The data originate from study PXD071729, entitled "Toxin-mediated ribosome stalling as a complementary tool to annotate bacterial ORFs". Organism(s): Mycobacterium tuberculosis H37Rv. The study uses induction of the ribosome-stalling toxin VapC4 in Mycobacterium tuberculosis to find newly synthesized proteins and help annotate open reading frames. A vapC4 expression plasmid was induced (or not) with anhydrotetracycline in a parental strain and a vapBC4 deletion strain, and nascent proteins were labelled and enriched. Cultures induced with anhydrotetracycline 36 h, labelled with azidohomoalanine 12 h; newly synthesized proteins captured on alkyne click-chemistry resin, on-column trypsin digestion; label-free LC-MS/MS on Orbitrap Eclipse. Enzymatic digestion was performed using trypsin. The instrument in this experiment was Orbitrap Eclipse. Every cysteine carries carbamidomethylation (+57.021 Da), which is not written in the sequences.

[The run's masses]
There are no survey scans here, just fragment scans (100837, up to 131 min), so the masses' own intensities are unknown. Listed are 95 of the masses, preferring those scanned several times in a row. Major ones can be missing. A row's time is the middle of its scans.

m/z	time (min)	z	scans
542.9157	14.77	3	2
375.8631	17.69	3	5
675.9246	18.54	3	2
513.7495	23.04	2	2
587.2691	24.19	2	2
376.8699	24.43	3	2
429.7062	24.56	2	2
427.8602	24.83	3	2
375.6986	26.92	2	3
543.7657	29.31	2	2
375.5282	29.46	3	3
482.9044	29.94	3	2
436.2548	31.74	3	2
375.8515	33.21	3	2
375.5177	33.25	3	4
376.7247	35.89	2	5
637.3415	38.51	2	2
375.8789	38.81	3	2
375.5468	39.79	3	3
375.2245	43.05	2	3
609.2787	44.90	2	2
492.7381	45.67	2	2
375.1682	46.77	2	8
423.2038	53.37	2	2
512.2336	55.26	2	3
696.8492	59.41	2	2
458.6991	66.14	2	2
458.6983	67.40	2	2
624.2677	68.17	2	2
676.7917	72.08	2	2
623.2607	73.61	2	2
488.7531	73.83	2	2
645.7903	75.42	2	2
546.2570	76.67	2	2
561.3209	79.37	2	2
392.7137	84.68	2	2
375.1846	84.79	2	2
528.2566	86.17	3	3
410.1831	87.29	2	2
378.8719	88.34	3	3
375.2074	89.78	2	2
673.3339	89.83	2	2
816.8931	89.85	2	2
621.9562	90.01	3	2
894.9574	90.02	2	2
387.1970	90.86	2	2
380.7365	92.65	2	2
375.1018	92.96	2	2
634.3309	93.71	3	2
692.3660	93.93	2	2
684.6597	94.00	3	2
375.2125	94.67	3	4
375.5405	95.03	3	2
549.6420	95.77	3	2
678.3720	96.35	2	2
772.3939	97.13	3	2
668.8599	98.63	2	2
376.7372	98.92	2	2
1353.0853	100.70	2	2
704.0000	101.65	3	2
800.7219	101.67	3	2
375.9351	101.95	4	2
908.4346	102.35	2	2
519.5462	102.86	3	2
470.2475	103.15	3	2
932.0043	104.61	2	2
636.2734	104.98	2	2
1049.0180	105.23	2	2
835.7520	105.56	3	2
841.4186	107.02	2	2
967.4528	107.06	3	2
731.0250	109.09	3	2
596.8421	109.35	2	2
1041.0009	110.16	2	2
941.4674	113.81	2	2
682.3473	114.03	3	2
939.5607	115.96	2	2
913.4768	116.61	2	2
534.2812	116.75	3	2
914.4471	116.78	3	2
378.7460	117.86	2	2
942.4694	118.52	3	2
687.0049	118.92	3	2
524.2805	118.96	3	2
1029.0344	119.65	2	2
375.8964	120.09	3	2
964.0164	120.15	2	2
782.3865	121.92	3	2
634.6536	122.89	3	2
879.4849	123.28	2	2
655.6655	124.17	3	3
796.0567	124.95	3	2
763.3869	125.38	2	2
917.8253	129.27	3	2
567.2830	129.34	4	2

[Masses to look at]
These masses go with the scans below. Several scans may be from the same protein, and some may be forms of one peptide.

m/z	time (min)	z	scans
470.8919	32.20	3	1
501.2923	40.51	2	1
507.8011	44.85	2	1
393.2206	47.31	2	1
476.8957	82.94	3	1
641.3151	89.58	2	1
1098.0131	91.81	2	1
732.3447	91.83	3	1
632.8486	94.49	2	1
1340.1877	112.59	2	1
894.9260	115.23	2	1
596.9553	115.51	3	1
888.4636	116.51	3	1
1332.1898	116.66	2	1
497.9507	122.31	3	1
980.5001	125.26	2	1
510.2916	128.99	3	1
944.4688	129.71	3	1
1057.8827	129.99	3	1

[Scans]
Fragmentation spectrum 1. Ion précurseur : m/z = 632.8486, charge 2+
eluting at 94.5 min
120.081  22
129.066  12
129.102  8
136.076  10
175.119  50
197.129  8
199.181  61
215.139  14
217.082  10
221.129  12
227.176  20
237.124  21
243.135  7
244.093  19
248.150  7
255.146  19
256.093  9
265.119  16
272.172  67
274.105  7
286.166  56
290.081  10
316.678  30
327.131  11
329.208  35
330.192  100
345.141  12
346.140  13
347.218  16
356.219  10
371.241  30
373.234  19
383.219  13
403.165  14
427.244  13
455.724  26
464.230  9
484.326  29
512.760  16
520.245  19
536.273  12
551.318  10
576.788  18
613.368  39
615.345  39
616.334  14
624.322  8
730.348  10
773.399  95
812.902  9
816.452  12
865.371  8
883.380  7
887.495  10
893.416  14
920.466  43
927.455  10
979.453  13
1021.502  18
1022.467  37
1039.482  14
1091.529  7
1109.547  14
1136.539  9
Assigned peaks: 175.12 is y1 +R, 272.17 is y2 +P, 371.24 is y3 +V, 816.45 is y8, 887.50 is y9 +A, 265.12 is b2 +TY, 255.15 is y2-NH3, 237.12 is a2, 136.08 is imm(Y)
Potential peptides:
  TYLATVTGSVPR | 0.99
Source protein: Uncharacterized RNA pseudouridine synthase Rv1711 (Rv1711, P9WHQ1)
Further peaks fit a co-eluting peptide: AGDTFCEIVPR, 2+, precursor 632.80. Ions: 129.07 is b2, 244.09 is b3, 345.14 is b4, 484.33 is y4, 613.37 is y5, 773.40 is y6, 920.47 is y7, 1136.54 is y9

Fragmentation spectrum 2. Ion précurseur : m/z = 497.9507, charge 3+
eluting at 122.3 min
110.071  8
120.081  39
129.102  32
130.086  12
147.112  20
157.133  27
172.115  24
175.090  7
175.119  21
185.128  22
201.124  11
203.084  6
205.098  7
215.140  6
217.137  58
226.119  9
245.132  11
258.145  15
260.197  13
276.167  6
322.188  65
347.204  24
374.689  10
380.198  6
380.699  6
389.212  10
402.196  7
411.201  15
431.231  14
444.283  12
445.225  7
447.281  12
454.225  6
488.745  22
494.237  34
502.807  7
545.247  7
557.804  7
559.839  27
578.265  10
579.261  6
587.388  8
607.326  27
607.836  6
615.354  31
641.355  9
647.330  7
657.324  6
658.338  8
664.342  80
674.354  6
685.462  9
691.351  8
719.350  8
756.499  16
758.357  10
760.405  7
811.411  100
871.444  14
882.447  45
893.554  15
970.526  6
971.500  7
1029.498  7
Assigned peaks: 147.11 is y1 +K, 260.20 is y2 +L, 685.46 is y6, 756.50 is y7 +A, 893.55 is y8 +H, 447.28 is y8(2+), 559.84 is y10(2+) +PQ, 245.13 is b2 +MI, 129.10 is y1-H2O, 130.09 is y1-NH3, 615.35 is y11-H2O(2+), 217.14 is a2, 647.33 is PQHAVN internal, 110.07 is imm(H)
Potential peptides:
  MIEPQHAVNIVLK | 0.99
Source protein: Conserved protein (Rv2314c, P71898)
Further peaks fit a co-eluting peptide: LAFGIGDFR, 2+, precursor 498.27. Ions: 175.12 is y1, 185.13 is b2, 322.19 is y2, 494.24 is y4, 664.34 is y6, 674.35 is b7, 811.41 is y7, 882.45 is y8

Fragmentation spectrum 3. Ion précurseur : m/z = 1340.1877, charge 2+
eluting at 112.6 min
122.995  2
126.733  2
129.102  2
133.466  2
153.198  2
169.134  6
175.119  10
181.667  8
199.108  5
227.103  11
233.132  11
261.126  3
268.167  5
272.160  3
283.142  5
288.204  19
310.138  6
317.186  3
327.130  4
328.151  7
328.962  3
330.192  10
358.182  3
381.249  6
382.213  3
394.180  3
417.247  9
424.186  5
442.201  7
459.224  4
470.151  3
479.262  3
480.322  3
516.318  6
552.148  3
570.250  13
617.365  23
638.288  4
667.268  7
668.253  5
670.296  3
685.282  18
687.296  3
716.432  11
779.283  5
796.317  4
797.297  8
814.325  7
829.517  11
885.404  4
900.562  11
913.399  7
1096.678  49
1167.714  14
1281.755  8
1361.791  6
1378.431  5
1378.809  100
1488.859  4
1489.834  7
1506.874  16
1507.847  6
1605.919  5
Assigned peaks: 175.12 is y1 +R, 288.20 is y2 +I, 417.25 is y3 +E, 516.32 is y4 +V, 617.37 is y5 +T, 716.43 is y6 +V, 829.52 is y7 +L, 900.56 is y8 +A, 1096.68 is y10 +PV, 1167.71 is y11 +A, 1281.76 is y12 +N, 1378.81 is y13 +P, 1506.87 is y14 +Q, 1605.92 is y15 +V, 261.13 is b2 +M[Oxidation]L, 358.18 is b3 +P, 1361.79 is y13-NH3, 1488.86 is y14-H2O, 1489.83 is y14-NH3, 685.28 is b6-NH3, 233.13 is a2, 199.11 is PE-CO internal, 227.10 is PE internal, 268.17 is APV internal, 283.14 is PNA internal, 328.15 is PET internal, 381.25 is PVAL internal, 382.21 is NAPV internal, 479.26 is PNAPV internal, 480.32 is PVALV internal, 570.25 is PETNQ internal
Potential peptides:
  M[Oxidation]LPETNQDEVQPNAPVALVTVEIR | 0.99
Source protein: Conserved protein (Rv0831c, O53842)

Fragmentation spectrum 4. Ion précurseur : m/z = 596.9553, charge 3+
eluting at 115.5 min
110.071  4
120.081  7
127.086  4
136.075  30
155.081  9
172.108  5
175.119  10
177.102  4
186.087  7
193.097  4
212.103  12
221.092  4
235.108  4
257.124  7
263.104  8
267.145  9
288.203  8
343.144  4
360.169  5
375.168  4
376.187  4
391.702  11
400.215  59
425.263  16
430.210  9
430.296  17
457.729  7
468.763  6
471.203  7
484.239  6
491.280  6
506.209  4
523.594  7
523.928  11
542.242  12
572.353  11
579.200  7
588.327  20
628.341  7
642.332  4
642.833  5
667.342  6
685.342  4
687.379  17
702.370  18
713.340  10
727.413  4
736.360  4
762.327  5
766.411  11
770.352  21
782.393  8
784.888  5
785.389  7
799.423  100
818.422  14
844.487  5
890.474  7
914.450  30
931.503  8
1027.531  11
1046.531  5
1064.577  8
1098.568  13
Assigned peaks: 175.12 is y1 +R, 288.20 is y2 +L, 425.26 is y3 +H, 588.33 is y4 +Y, 702.37 is y5 +N, 799.42 is y6 +P, 400.22 is y6(2+), 914.45 is y7 +D, 457.73 is y7(2+), 1027.53 is y8 +L, 1098.57 is y9 +A, 642.33 is y11(2+) +GQ, 736.36 is y13(2+) +GM, 784.89 is y14(2+) +P, 523.59 is y14(3+), 221.09 is b2 +YG, 375.17 is b4 +PG, 506.21 is b5 +M, 762.33 is b8 +GQA, 685.34 is y5-NH3, 782.39 is y6-NH3, 391.70 is y6-NH3(2+), 193.10 is a2, 127.09 is GP-CO internal, 155.08 is GP internal, 186.09 is GQ internal, 212.10 is PN internal, 257.12 is GQA internal, 343.14 is GPGM internal, 471.20 is PGMGQ internal, 542.24 is PGMGQA internal, 110.07 is imm(H), 136.08 is imm(Y), 523.93 is y14(3+)+i, 642.83 is y11(2+)+i, 785.39 is y14(2+)+i
Potential peptides:
  YGPGMGQALDPNYHLR | 0.99
Source protein: Conserved protein (Rv0831c, O53842)

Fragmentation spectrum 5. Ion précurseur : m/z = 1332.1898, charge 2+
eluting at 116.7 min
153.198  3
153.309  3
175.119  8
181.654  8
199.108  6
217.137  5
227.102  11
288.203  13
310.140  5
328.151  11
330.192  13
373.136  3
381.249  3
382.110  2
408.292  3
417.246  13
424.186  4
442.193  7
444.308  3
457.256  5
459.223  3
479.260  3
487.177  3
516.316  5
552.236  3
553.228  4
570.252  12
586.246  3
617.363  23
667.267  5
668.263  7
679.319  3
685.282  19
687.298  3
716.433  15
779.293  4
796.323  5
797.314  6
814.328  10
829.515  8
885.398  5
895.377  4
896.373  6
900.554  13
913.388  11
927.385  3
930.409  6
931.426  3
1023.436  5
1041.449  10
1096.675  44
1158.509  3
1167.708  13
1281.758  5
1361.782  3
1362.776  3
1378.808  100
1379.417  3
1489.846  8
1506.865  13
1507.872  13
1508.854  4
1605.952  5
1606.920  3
Against scan 3, the neutral mass is about 16.00 Da lighter. The peaks in common include scan 3's y7, y8, y10, y11, y12, y13, y14 and y15.
Assigned peaks: 175.12 is y1 +R, 288.20 is y2 +I, 417.25 is y3 +E, 516.32 is y4 +V, 617.36 is y5 +T, 716.43 is y6 +V, 829.52 is y7 +L, 900.55 is y8 +A, 1096.68 is y10 +PV, 1167.71 is y11 +A, 1281.76 is y12 +N, 1378.81 is y13 +P, 1506.87 is y14 +Q, 1605.95 is y15 +V, 1361.78 is y13-NH3, 1489.85 is y14-NH3, 217.14 is a2, 199.11 is PE-CO internal, 227.10 is PE internal, 310.14 is PET-H2O internal, 328.15 is PET internal, 373.14 is QDE internal, 381.25 is PVAL internal, 442.19 is PETN internal, 479.26 is PNAPV internal, 487.18 is NQDE internal, 570.25 is PETNQ internal, 685.28 is PETNQD internal, 1362.78 is y13-NH3+i, 1507.87 is y14+i
Potential peptides:
  MLPETNQDEVQPNAPVALVTVEIR | 0.99
Source protein: Conserved protein (Rv0831c, O53842)

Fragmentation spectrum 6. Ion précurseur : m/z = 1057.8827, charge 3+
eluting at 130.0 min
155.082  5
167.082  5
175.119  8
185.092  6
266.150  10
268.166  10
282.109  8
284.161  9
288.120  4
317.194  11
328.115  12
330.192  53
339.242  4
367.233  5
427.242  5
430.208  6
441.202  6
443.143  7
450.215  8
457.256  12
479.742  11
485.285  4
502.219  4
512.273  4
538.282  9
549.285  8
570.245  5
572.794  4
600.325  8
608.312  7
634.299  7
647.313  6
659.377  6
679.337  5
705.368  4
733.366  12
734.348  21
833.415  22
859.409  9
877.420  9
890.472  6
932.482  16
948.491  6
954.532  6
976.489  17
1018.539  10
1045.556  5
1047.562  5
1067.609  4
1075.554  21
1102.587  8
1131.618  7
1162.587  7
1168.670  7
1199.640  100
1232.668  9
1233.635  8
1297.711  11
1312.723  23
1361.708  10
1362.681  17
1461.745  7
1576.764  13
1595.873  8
Assigned peaks: 175.12 is y1 +R, 317.19 is y3 +AA, 647.31 is y6 +SQD, 734.35 is y7 +S, 833.42 is y8 +V, 932.48 is y9 +V, 1045.56 is y10 +L, 1102.59 is y11 +G, 1199.64 is y12 +P, 600.33 is y12(2+), 1312.72 is y13 +L, 1595.87 is y16 +PSV, 634.30 is b6, 733.37 is b7 +V, 877.42 is b9 +GS, 976.49 is b10 +V, 1075.55 is b11 +V, 538.28 is b11(2+), 1162.59 is b12 +S, 1233.64 is b13 +A, 1362.68 is b14 +E, 1461.75 is b15 +V, 1576.76 is b16 +D, 859.41 is b9-H2O, 430.21 is b9-H2O(2+), 479.74 is b10-H2O(2+), 572.79 is b12-H2O(2+), 608.31 is b13-H2O(2+), 1361.71 is b28-H2O(2+), 705.37 is a7, 948.49 is a10, 1047.56 is a11, 155.08 is PG internal, 167.08 is PS-H2O internal, 185.09 is PS internal, 266.15 is PSV-H2O internal, 268.17 is LPG internal, 284.16 is PSV internal, 288.12 is SAE internal, 367.23 is VLPG internal, 441.20 is EVDP internal
Potential peptides:
  RGDSAFVGSVVSAEVDPSVLPGLVVSSQDAAR | 0.99
Source protein: Conserved protein (Rv2314c, P71898)

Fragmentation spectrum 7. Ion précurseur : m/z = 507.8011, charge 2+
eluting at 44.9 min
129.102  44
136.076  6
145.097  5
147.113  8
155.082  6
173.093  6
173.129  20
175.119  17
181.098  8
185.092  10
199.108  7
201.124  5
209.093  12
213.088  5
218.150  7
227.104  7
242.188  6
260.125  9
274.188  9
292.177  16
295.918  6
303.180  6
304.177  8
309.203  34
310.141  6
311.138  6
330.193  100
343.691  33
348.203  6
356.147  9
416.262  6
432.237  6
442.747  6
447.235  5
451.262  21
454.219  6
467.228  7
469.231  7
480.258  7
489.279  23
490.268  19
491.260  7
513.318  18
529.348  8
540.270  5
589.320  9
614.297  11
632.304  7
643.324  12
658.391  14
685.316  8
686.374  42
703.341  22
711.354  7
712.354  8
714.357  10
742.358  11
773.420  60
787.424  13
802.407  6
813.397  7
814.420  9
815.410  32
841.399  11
Assigned peaks: 303.18 is y2 +RQ, 416.26 is y3 +L, 529.35 is y4 +L, 658.39 is y5 +E, 773.42 is y6 +D, 451.26 is y7(2+) +K, 242.19 is b2 +LK, 442.75 is y7-NH3(2+), 469.23 is b4-NH3, 348.20 is b6-NH3(2+)
Potential peptides:
  LKDELLRQ | 0.99
Source protein: Conserved protein (Rv0831c, O53842)

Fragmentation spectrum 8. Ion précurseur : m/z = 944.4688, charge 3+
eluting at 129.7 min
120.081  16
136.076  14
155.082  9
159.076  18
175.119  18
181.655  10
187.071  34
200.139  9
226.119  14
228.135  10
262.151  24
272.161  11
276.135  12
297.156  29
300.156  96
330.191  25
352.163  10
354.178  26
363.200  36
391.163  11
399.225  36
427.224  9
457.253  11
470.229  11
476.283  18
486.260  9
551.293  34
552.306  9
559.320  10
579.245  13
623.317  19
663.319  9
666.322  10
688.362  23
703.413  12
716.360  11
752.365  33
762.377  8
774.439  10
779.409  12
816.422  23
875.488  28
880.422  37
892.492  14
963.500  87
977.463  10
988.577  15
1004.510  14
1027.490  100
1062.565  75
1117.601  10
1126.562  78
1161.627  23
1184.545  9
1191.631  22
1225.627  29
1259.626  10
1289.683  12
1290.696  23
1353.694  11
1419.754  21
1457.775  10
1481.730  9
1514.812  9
Assigned peaks: 175.12 is y1 +R, 262.15 is y2 +S, 363.20 is y3 +T, 476.28 is y4 +I, 623.32 is y5 +M[Oxidation], 752.37 is y6 +E, 880.42 is y7 +Q, 1027.49 is y8 +F, 1126.56 is y9 +V, 1225.63 is y10 +V, 1353.69 is y11 +Q, 187.07 is b2 +DA, 300.16 is b3 +L, 399.23 is b4 +V, 486.26 is b5 +S, 977.46 is b9, 559.32 is y5-CH4SO, 688.36 is y6-CH4SO, 816.42 is y7-CH4SO, 1062.57 is y9-CH4SO, 1161.63 is y10-CH4SO, 1289.68 is y11-CH4SO, 1457.78 is y13-CH4SO, 716.36 is b7-H2O, 159.08 is a2, 272.16 is a3, 155.08 is GP internal, 200.14 is QV-CO internal, 226.12 is GPA internal, 228.14 is QV internal, 276.14 is FQ internal, 297.16 is PAQ internal, 354.18 is GPAQ internal, 391.16 is FQD internal, 120.08 is imm(F), 136.08 is imm(Y)
Potential peptides:
  DALVSTFQDLYGPAQVVFQEM[Oxidation]ITSR | 0.99
Source protein: Conserved protein (Rv0831c, O53842)

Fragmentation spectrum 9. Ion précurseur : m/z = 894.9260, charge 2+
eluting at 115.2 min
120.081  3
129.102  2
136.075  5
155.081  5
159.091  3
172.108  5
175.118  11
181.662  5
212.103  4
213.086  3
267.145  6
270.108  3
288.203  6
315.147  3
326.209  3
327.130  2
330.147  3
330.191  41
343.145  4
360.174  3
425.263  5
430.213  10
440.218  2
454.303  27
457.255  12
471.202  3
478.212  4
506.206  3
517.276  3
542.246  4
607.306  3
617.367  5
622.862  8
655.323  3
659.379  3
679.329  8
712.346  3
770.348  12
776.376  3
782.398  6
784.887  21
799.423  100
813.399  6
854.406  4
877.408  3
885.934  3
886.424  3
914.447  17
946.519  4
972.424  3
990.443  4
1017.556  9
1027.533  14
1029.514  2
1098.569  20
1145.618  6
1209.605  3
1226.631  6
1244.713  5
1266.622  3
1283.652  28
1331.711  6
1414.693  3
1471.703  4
The same neutral mass as scan 4, at another charge and at about the same time. Recurring here: scan 4's y1, y2, y3, y6, y7, y8, y9 and y14(2+).
Assigned peaks: 175.12 is y1 +R, 288.20 is y2 +L, 425.26 is y3 +H, 799.42 is y6 +PNY, 914.45 is y7 +D, 1027.53 is y8 +L, 1098.57 is y9 +A, 1226.63 is y10 +Q, 1283.65 is y11 +G, 1414.69 is y12 +M, 1471.70 is y13 +G, 784.89 is y14(2+) +P, 813.40 is y15(2+) +G, 506.21 is b5, 990.44 is b10, 782.40 is y6-NH3, 1209.61 is y10-NH3, 1266.62 is y11-NH3, 776.38 is y14-NH3(2+), 972.42 is b10-H2O, 478.21 is a5, 886.42 is p-NH3(2+), 155.08 is GP internal, 212.10 is PN internal, 213.09 is DP internal, 327.13 is DPN internal, 343.15 is GPGM internal, 440.22 is LDPN internal, 471.20 is PGMGQ internal, 136.08 is imm(Y)
Potential peptides:
  YGPGMGQALDPNYHLR | 0.99
Source protein: Conserved protein (Rv0831c, O53842)

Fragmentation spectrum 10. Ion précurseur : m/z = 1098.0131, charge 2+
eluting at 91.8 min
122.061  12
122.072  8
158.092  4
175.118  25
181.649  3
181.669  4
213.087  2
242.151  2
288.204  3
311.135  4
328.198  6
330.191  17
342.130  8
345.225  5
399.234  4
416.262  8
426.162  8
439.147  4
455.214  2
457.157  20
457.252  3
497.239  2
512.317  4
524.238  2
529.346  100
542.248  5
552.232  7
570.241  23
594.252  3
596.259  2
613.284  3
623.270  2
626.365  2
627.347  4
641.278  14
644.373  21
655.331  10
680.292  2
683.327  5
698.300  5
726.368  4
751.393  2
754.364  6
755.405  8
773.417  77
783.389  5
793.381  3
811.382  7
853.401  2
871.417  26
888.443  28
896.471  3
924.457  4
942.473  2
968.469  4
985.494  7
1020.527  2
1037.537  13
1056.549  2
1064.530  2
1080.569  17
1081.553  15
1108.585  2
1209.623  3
Assigned peaks: 175.12 is y1 +R, 755.41 is y7, 1037.54 is y11, 1108.59 is y12 +A, 1209.62 is y13 +T, 311.14 is b3 +[Gln->pyro-Glu]-QAQ, 426.16 is b4 +D, 158.09 is y1-NH3, 594.25 is b6-H2O
Potential peptides:
  [Gln->pyro-Glu]-QAQDVSWGMTAPGGAPTPVADR | 0.90
Source protein: Conserved protein (Rv0831c, O53842)

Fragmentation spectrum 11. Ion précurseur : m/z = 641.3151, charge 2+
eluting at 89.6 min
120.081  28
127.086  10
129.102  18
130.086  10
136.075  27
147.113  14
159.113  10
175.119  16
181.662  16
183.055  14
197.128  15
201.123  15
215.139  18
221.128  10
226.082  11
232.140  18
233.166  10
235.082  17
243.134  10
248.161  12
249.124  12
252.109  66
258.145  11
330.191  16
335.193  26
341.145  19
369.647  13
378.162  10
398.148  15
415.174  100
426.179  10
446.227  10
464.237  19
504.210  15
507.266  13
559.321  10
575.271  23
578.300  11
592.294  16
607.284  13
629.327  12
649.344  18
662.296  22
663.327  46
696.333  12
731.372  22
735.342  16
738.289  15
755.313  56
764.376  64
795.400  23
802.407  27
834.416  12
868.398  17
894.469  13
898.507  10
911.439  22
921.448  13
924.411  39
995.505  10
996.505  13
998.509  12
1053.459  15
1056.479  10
Assigned peaks: 175.12 is y1 +R, 232.14 is y2 +G, 696.33 is y6, 795.40 is y7 +V, 894.47 is y8 +V, 921.45 is b9, 607.28 is y5-H2O, 136.08 is imm(Y)
Potential peptides:
  GCGLVVATYEGR | 0.90
Source protein: HTH-type transcriptional regulator CmtR (cmtR, P9WMI9)
Further peaks fit a co-eluting peptide: NHYPQDLECTAQESTK, 3+, precursor 640.95. Ions: 147.11 is y1, 248.16 is y2, 252.11 is b2, 335.19 is y3, 415.17 is b3, 464.24 is y4, 592.29 is y5, 663.33 is y6, 755.31 is b6, 764.38 is y7, 868.40 is b7, 924.41 is y8, 1053.46 is y9

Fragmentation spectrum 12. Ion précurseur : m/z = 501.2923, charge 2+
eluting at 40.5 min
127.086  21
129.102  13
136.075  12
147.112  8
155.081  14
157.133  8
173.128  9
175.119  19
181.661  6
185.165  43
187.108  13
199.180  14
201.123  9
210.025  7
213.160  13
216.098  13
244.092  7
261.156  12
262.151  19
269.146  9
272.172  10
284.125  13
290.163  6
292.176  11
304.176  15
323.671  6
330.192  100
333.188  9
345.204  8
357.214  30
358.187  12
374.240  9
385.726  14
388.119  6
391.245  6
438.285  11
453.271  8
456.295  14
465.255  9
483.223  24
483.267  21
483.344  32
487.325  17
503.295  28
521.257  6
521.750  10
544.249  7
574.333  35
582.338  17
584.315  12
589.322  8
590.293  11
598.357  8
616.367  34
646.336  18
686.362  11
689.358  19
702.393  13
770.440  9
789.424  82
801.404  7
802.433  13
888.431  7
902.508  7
Assigned peaks: 175.12 is y1 +R, 262.15 is y2 +S, 333.19 is y3 +A, 503.30 is y5 +GI, 574.33 is y6 +A, 702.39 is y7 +Q, 789.42 is y8 +S, 902.51 is y9 +L, 213.16 is b2 +VL, 185.17 is a2
Potential peptides:
  VLSQAGIASR | 0.99
Source protein: Uncharacterized RNA pseudouridine synthase Rv1711 (Rv1711, P9WHQ1)

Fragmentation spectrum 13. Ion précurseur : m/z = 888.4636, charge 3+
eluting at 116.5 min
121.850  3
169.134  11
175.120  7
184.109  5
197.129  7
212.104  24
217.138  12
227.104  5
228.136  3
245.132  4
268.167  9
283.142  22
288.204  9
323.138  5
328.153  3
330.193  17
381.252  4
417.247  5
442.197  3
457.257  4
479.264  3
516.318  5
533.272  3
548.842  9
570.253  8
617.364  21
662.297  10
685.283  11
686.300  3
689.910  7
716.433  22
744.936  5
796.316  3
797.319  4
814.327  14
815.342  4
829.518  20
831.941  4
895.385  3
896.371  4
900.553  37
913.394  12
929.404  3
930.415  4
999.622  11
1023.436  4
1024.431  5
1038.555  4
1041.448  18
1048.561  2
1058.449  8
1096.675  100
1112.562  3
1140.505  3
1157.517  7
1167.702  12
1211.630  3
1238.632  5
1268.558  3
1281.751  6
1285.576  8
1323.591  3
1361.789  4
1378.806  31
Same neutral mass as scan 5, in a different charge state and at about the same time. Shared peaks include scan 5's y5, y6, y7, y8, y10, y11, y12 and y13.
Assigned peaks: 175.12 is y1 +R, 288.20 is y2 +I, 417.25 is y3 +E, 516.32 is y4 +V, 617.36 is y5 +T, 716.43 is y6 +V, 829.52 is y7 +L, 900.55 is y8 +A, 999.62 is y9 +V, 1096.68 is y10 +P, 548.84 is y10(2+), 1167.70 is y11 +A, 1281.75 is y12 +N, 1378.81 is y13 +P, 689.91 is y13(2+), 245.13 is b2 +ML, 929.40 is b8, 1058.45 is b9 +E, 1157.52 is b10 +V, 1285.58 is b11 +Q, 1361.79 is y13-NH3, 744.94 is y14-H2O(2+), 1268.56 is b11-NH3, 217.14 is a2, 169.13 is PV-CO internal, 184.11 is PN-CO internal, 197.13 is PV internal, 212.10 is PN internal, 227.10 is PE internal, 228.14 is VQ internal, 268.17 is APV internal, 283.14 is PNA internal, 328.15 is PET internal, 381.25 is PVAL internal, 442.20 is PETN internal, 479.26 is PNAPV internal, 570.25 is PETNQ internal, 685.28 is PETNQD internal, 930.42 is b8+i
Potential peptides:
  MLPETNQDEVQPNAPVALVTVEIR | 0.99
Source protein: Conserved protein (Rv0831c, O53842)

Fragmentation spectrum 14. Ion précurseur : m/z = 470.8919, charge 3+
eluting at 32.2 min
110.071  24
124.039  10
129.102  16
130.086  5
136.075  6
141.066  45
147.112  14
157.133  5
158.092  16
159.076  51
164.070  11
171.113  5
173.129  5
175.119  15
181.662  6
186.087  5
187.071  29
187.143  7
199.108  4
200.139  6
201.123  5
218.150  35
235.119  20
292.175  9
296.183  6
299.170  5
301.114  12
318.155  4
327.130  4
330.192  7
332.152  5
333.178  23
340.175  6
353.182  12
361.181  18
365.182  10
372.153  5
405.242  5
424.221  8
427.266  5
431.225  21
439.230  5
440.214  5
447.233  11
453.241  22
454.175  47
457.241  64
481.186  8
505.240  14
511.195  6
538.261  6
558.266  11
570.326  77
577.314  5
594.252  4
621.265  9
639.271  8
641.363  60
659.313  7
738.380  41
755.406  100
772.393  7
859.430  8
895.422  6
Assigned peaks: 175.12 is y1 +R, 447.23 is y4 +SAN, 558.27 is y5 +E[Dehydrated], 659.31 is y6 +T, 772.39 is y7 +L, 859.43 is y8 +S, 538.26 is y10(2+) +TD, 235.12 is b2 +HP, 639.27 is b6, 158.09 is y1-NH3, 318.16 is b3-H2O, 621.27 is b6-H2O, 110.07 is imm(H)
Potential peptides:
  HPTTDSLTE[Dehydrated]SANR | 0.20
  HPTTDSLT[Dehydrated]ESANR | 0.20
Too few site-determining ions to place the modification firmly.
Source protein: Conserved protein (Rv0831c, O53842), if the peptide is right

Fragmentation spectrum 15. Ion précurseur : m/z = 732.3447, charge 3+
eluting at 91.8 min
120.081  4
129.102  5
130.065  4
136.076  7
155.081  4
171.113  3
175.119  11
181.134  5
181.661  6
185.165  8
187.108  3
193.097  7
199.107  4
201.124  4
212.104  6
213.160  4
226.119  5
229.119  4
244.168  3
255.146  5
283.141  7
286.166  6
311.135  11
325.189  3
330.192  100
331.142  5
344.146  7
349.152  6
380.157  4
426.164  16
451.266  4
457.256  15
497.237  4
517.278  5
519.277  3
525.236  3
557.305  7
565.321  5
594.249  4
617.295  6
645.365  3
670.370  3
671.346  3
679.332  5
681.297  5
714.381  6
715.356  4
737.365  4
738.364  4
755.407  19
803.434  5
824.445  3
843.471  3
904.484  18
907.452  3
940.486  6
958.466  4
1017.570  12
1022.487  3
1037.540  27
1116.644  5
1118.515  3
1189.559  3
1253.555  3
The same neutral mass as scan 10, at another charge and at about the same time. The peaks in common include scan 10's b3, b4, y1, y7 and y11.
Assigned peaks: 175.12 is y1 +R, 557.31 is y5, 755.41 is y7 +PT, 940.49 is y10 +GGA, 1037.54 is y11 +P, 519.28 is y11(2+), 311.14 is b3 +[Gln->pyro-Glu]-QAQ, 426.16 is b4 +D, 525.24 is b5 +V, 594.25 is b6-H2O, 155.08 is a2, 283.14 is a3, 497.24 is a5, 212.10 is PGG internal, 226.12 is APG internal, 331.14 is SWG internal
Potential peptides:
  [Gln->pyro-Glu]-QAQDVSWGMTAPGGAPTPVADR | 0.90
Source protein: Conserved protein (Rv0831c, O53842)

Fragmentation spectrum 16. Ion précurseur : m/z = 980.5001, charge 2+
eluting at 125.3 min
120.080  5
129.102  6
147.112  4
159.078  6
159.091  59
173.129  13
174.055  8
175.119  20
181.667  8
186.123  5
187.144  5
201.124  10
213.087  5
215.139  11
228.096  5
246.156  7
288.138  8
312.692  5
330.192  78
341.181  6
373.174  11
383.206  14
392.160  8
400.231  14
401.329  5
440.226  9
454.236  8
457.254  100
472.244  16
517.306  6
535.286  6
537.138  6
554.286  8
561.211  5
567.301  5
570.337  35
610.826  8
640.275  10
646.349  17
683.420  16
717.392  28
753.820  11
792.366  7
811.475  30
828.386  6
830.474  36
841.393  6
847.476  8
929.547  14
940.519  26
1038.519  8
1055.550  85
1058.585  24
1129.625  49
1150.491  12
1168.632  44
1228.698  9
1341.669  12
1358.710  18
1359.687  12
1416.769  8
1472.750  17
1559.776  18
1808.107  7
Assigned peaks: 175.12 is y1 +R, 400.23 is y3 +PQ, 457.25 is y4 +G, 570.34 is y5 +L, 683.42 is y6 +L, 811.48 is y7 +Q, 940.52 is y8 +E, 1055.55 is y9 +D, 1168.63 is y10 +I, 1358.71 is y11 +W[Trp->Kynurenin], 1472.75 is y12 +N, 1559.78 is y13 +S, 215.14 is b2 +IT, 792.37 is b6, 440.23 is y4-NH3, 1038.52 is y9-NH3, 1341.67 is y11-NH3, 383.21 is b3-H2O, 187.14 is a2, 392.16 is SNW[Trp->Kynurenin] internal, 159.09 is imm(W)
Potential peptides:
  ITWSNW[Trp->Kynurenin]IDEQLLGPQR | 0.90
Source protein: Conserved protein (Rv0831c, O53842)

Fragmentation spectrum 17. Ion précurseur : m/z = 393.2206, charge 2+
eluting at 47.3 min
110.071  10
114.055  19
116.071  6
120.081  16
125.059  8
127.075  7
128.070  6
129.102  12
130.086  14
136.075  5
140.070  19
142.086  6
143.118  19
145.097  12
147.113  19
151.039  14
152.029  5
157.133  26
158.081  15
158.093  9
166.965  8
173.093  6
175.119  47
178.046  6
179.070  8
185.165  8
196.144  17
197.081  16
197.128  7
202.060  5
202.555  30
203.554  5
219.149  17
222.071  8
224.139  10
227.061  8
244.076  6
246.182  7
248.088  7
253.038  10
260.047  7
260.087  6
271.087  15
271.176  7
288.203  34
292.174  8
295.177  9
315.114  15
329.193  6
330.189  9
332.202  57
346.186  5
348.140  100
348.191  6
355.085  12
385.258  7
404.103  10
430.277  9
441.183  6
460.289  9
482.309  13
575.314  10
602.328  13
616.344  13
Assigned peaks: 175.12 is y1 +R, 288.20 is y2 +L, 385.26 is y3 +P, 482.31 is y4 +P, 173.09 is b2 +TA, 158.09 is y1-NH3, 271.18 is y2-NH3, 145.10 is a2
Potential peptides:
  TAMPPLR | 0.99
Source protein: Conserved protein (Rv2314c, P71898)

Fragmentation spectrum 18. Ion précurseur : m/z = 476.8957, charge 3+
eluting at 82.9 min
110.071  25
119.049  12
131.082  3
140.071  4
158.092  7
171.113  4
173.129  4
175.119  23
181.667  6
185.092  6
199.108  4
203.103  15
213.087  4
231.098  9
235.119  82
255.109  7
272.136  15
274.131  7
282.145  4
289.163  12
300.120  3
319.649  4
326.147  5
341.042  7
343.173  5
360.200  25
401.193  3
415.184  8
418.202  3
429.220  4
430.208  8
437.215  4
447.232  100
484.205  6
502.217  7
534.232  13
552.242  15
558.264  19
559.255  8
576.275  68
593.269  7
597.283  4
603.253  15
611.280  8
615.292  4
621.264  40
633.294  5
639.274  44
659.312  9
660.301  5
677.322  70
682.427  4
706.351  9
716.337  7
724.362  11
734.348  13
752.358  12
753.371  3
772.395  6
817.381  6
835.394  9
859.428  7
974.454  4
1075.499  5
Assigned peaks: 175.12 is y1 +R, 289.16 is y2 +N, 360.20 is y3 +A, 447.23 is y4 +S, 576.28 is y5 +E, 677.32 is y6 +T, 235.12 is b2 +HP, 437.22 is b4 +TT, 552.24 is b5 +D, 639.27 is b6 +S, 752.36 is b7 +L, 158.09 is y1-NH3, 272.14 is y2-NH3, 343.17 is y3-NH3, 429.22 is y4-H2O, 430.21 is y4-NH3, 558.26 is y5-H2O, 659.31 is y6-H2O, 660.30 is y6-NH3, 772.40 is y7-H2O, 859.43 is y8-H2O, 974.45 is y9-H2O, 1075.50 is y10-H2O, 534.23 is b5-H2O, 621.26 is b6-H2O, 734.35 is b7-H2O, 835.39 is b8-H2O, 418.20 is b8-H2O(2+), 611.28 is a6, 724.36 is a7, 171.11 is PT-CO internal, 185.09 is TT-H2O internal, 199.11 is PT internal, 203.10 is TT internal, 213.09 is TE-H2O internal, 231.10 is TE internal, 415.18 is PTTD internal, 502.22 is PTTDS internal, 110.07 is imm(H)
Potential peptides:
  HPTTDSLTESANR | 0.99
Source protein: Conserved protein (Rv0831c, O53842)

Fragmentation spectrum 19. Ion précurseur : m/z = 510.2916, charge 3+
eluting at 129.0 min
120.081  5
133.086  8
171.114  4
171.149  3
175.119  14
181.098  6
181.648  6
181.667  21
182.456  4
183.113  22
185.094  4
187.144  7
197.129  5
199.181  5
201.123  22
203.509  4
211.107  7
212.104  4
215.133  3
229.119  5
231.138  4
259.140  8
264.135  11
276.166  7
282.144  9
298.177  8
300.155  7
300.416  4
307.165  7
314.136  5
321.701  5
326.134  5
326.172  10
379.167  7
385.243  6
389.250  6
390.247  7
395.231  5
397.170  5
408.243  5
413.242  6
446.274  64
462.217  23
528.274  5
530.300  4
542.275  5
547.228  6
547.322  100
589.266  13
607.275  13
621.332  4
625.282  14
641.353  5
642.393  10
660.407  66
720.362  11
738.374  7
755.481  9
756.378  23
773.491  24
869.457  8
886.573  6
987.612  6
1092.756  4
Assigned peaks: 175.12 is y1 +R, 276.17 is y2 +T, 389.25 is y3 +L, 446.27 is y4 +G, 547.32 is y5 +T, 660.41 is y6 +L, 773.49 is y7 +L, 886.57 is y8 +L, 987.61 is y9 +T, 229.12 is b2 +EV, 756.38 is b7, 869.46 is b8 +L, 259.14 is y2-NH3, 530.30 is y5-NH3, 642.39 is y6-H2O, 321.70 is y6-H2O(2+), 755.48 is y7-H2O, 211.11 is b2-H2O, 326.13 is b3-H2O, 625.28 is b6-H2O, 738.37 is b7-H2O, 201.12 is a2, 171.11 is GL internal, 282.14 is PTT-H2O internal, 300.16 is PTT internal, 314.14 is DPT internal, 385.24 is LLTG internal, 413.24 is PTTL internal
Potential peptides:
  EVDPTTLLLTGLTR | 0.99
Source protein: Conserved protein (Rv2314c, P71898)

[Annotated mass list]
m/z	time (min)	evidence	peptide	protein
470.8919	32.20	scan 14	HPTTDSLTE[Dehydrated]SANR (only a guess)	Conserved protein (O53842), if the peptide is right
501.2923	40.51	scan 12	VLSQAGIASR	Rv1711
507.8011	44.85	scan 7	LKDELLRQ	Conserved protein (O53842)
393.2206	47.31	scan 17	TAMPPLR	Conserved protein (P71898)
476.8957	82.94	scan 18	HPTTDSLTESANR	Conserved protein (O53842)
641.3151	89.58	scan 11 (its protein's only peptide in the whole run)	GCGLVVATYEGR	cmtR (rests on one peptide)
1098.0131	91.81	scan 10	[Gln->pyro-Glu]-QAQDVSWGMTAPGGAPTPVADR	Conserved protein (O53842)
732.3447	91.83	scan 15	[Gln->pyro-Glu]-QAQDVSWGMTAPGGAPTPVADR	Conserved protein (O53842)
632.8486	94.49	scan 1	TYLATVTGSVPR	Rv1711
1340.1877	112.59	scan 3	M[Oxidation]LPETNQDEVQPNAPVALVTVEIR	Conserved protein (O53842)
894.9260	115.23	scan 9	YGPGMGQALDPNYHLR	Conserved protein (O53842)
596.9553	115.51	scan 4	YGPGMGQALDPNYHLR	Conserved protein (O53842)
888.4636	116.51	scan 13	MLPETNQDEVQPNAPVALVTVEIR	Conserved protein (O53842)
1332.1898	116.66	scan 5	MLPETNQDEVQPNAPVALVTVEIR	Conserved protein (O53842)
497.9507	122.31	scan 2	MIEPQHAVNIVLK	Conserved protein (P71898)
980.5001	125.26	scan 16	ITWSNW[Trp->Kynurenin]IDEQLLGPQR	Conserved protein (O53842)
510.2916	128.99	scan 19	EVDPTTLLLTGLTR	Conserved protein (P71898)
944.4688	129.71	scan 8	DALVSTFQDLYGPAQVVFQEM[Oxidation]ITSR	Conserved protein (O53842)
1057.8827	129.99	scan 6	RGDSAFVGSVVSAEVDPSVLPGLVVSSQDAAR	Conserved protein (P71898)

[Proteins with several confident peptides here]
- Scans 1 and 12: 2 peptides of Uncharacterized RNA pseudouridine synthase Rv1711 (Rv1711, P9WHQ1). These scans cover residues 19-28 and 148-159 of its 254 residues.
- Scans 2, 6, 17 and 19: 4 peptides of Conserved protein (Rv2314c, P71898). These scans cover residues 1-13, 62-93, 373-386 and 438-444 of its 457 residues.
- Scans 3, 4, 5, 7, 8, 9, 10, 13, 15, 16 and 18: 7 peptides of Conserved protein (Rv0831c, O53842). These scans cover residues 1-37, 52-73, 147-162, 192-207 and 239-271 of its 271 residues. Scan 14 may belong here too.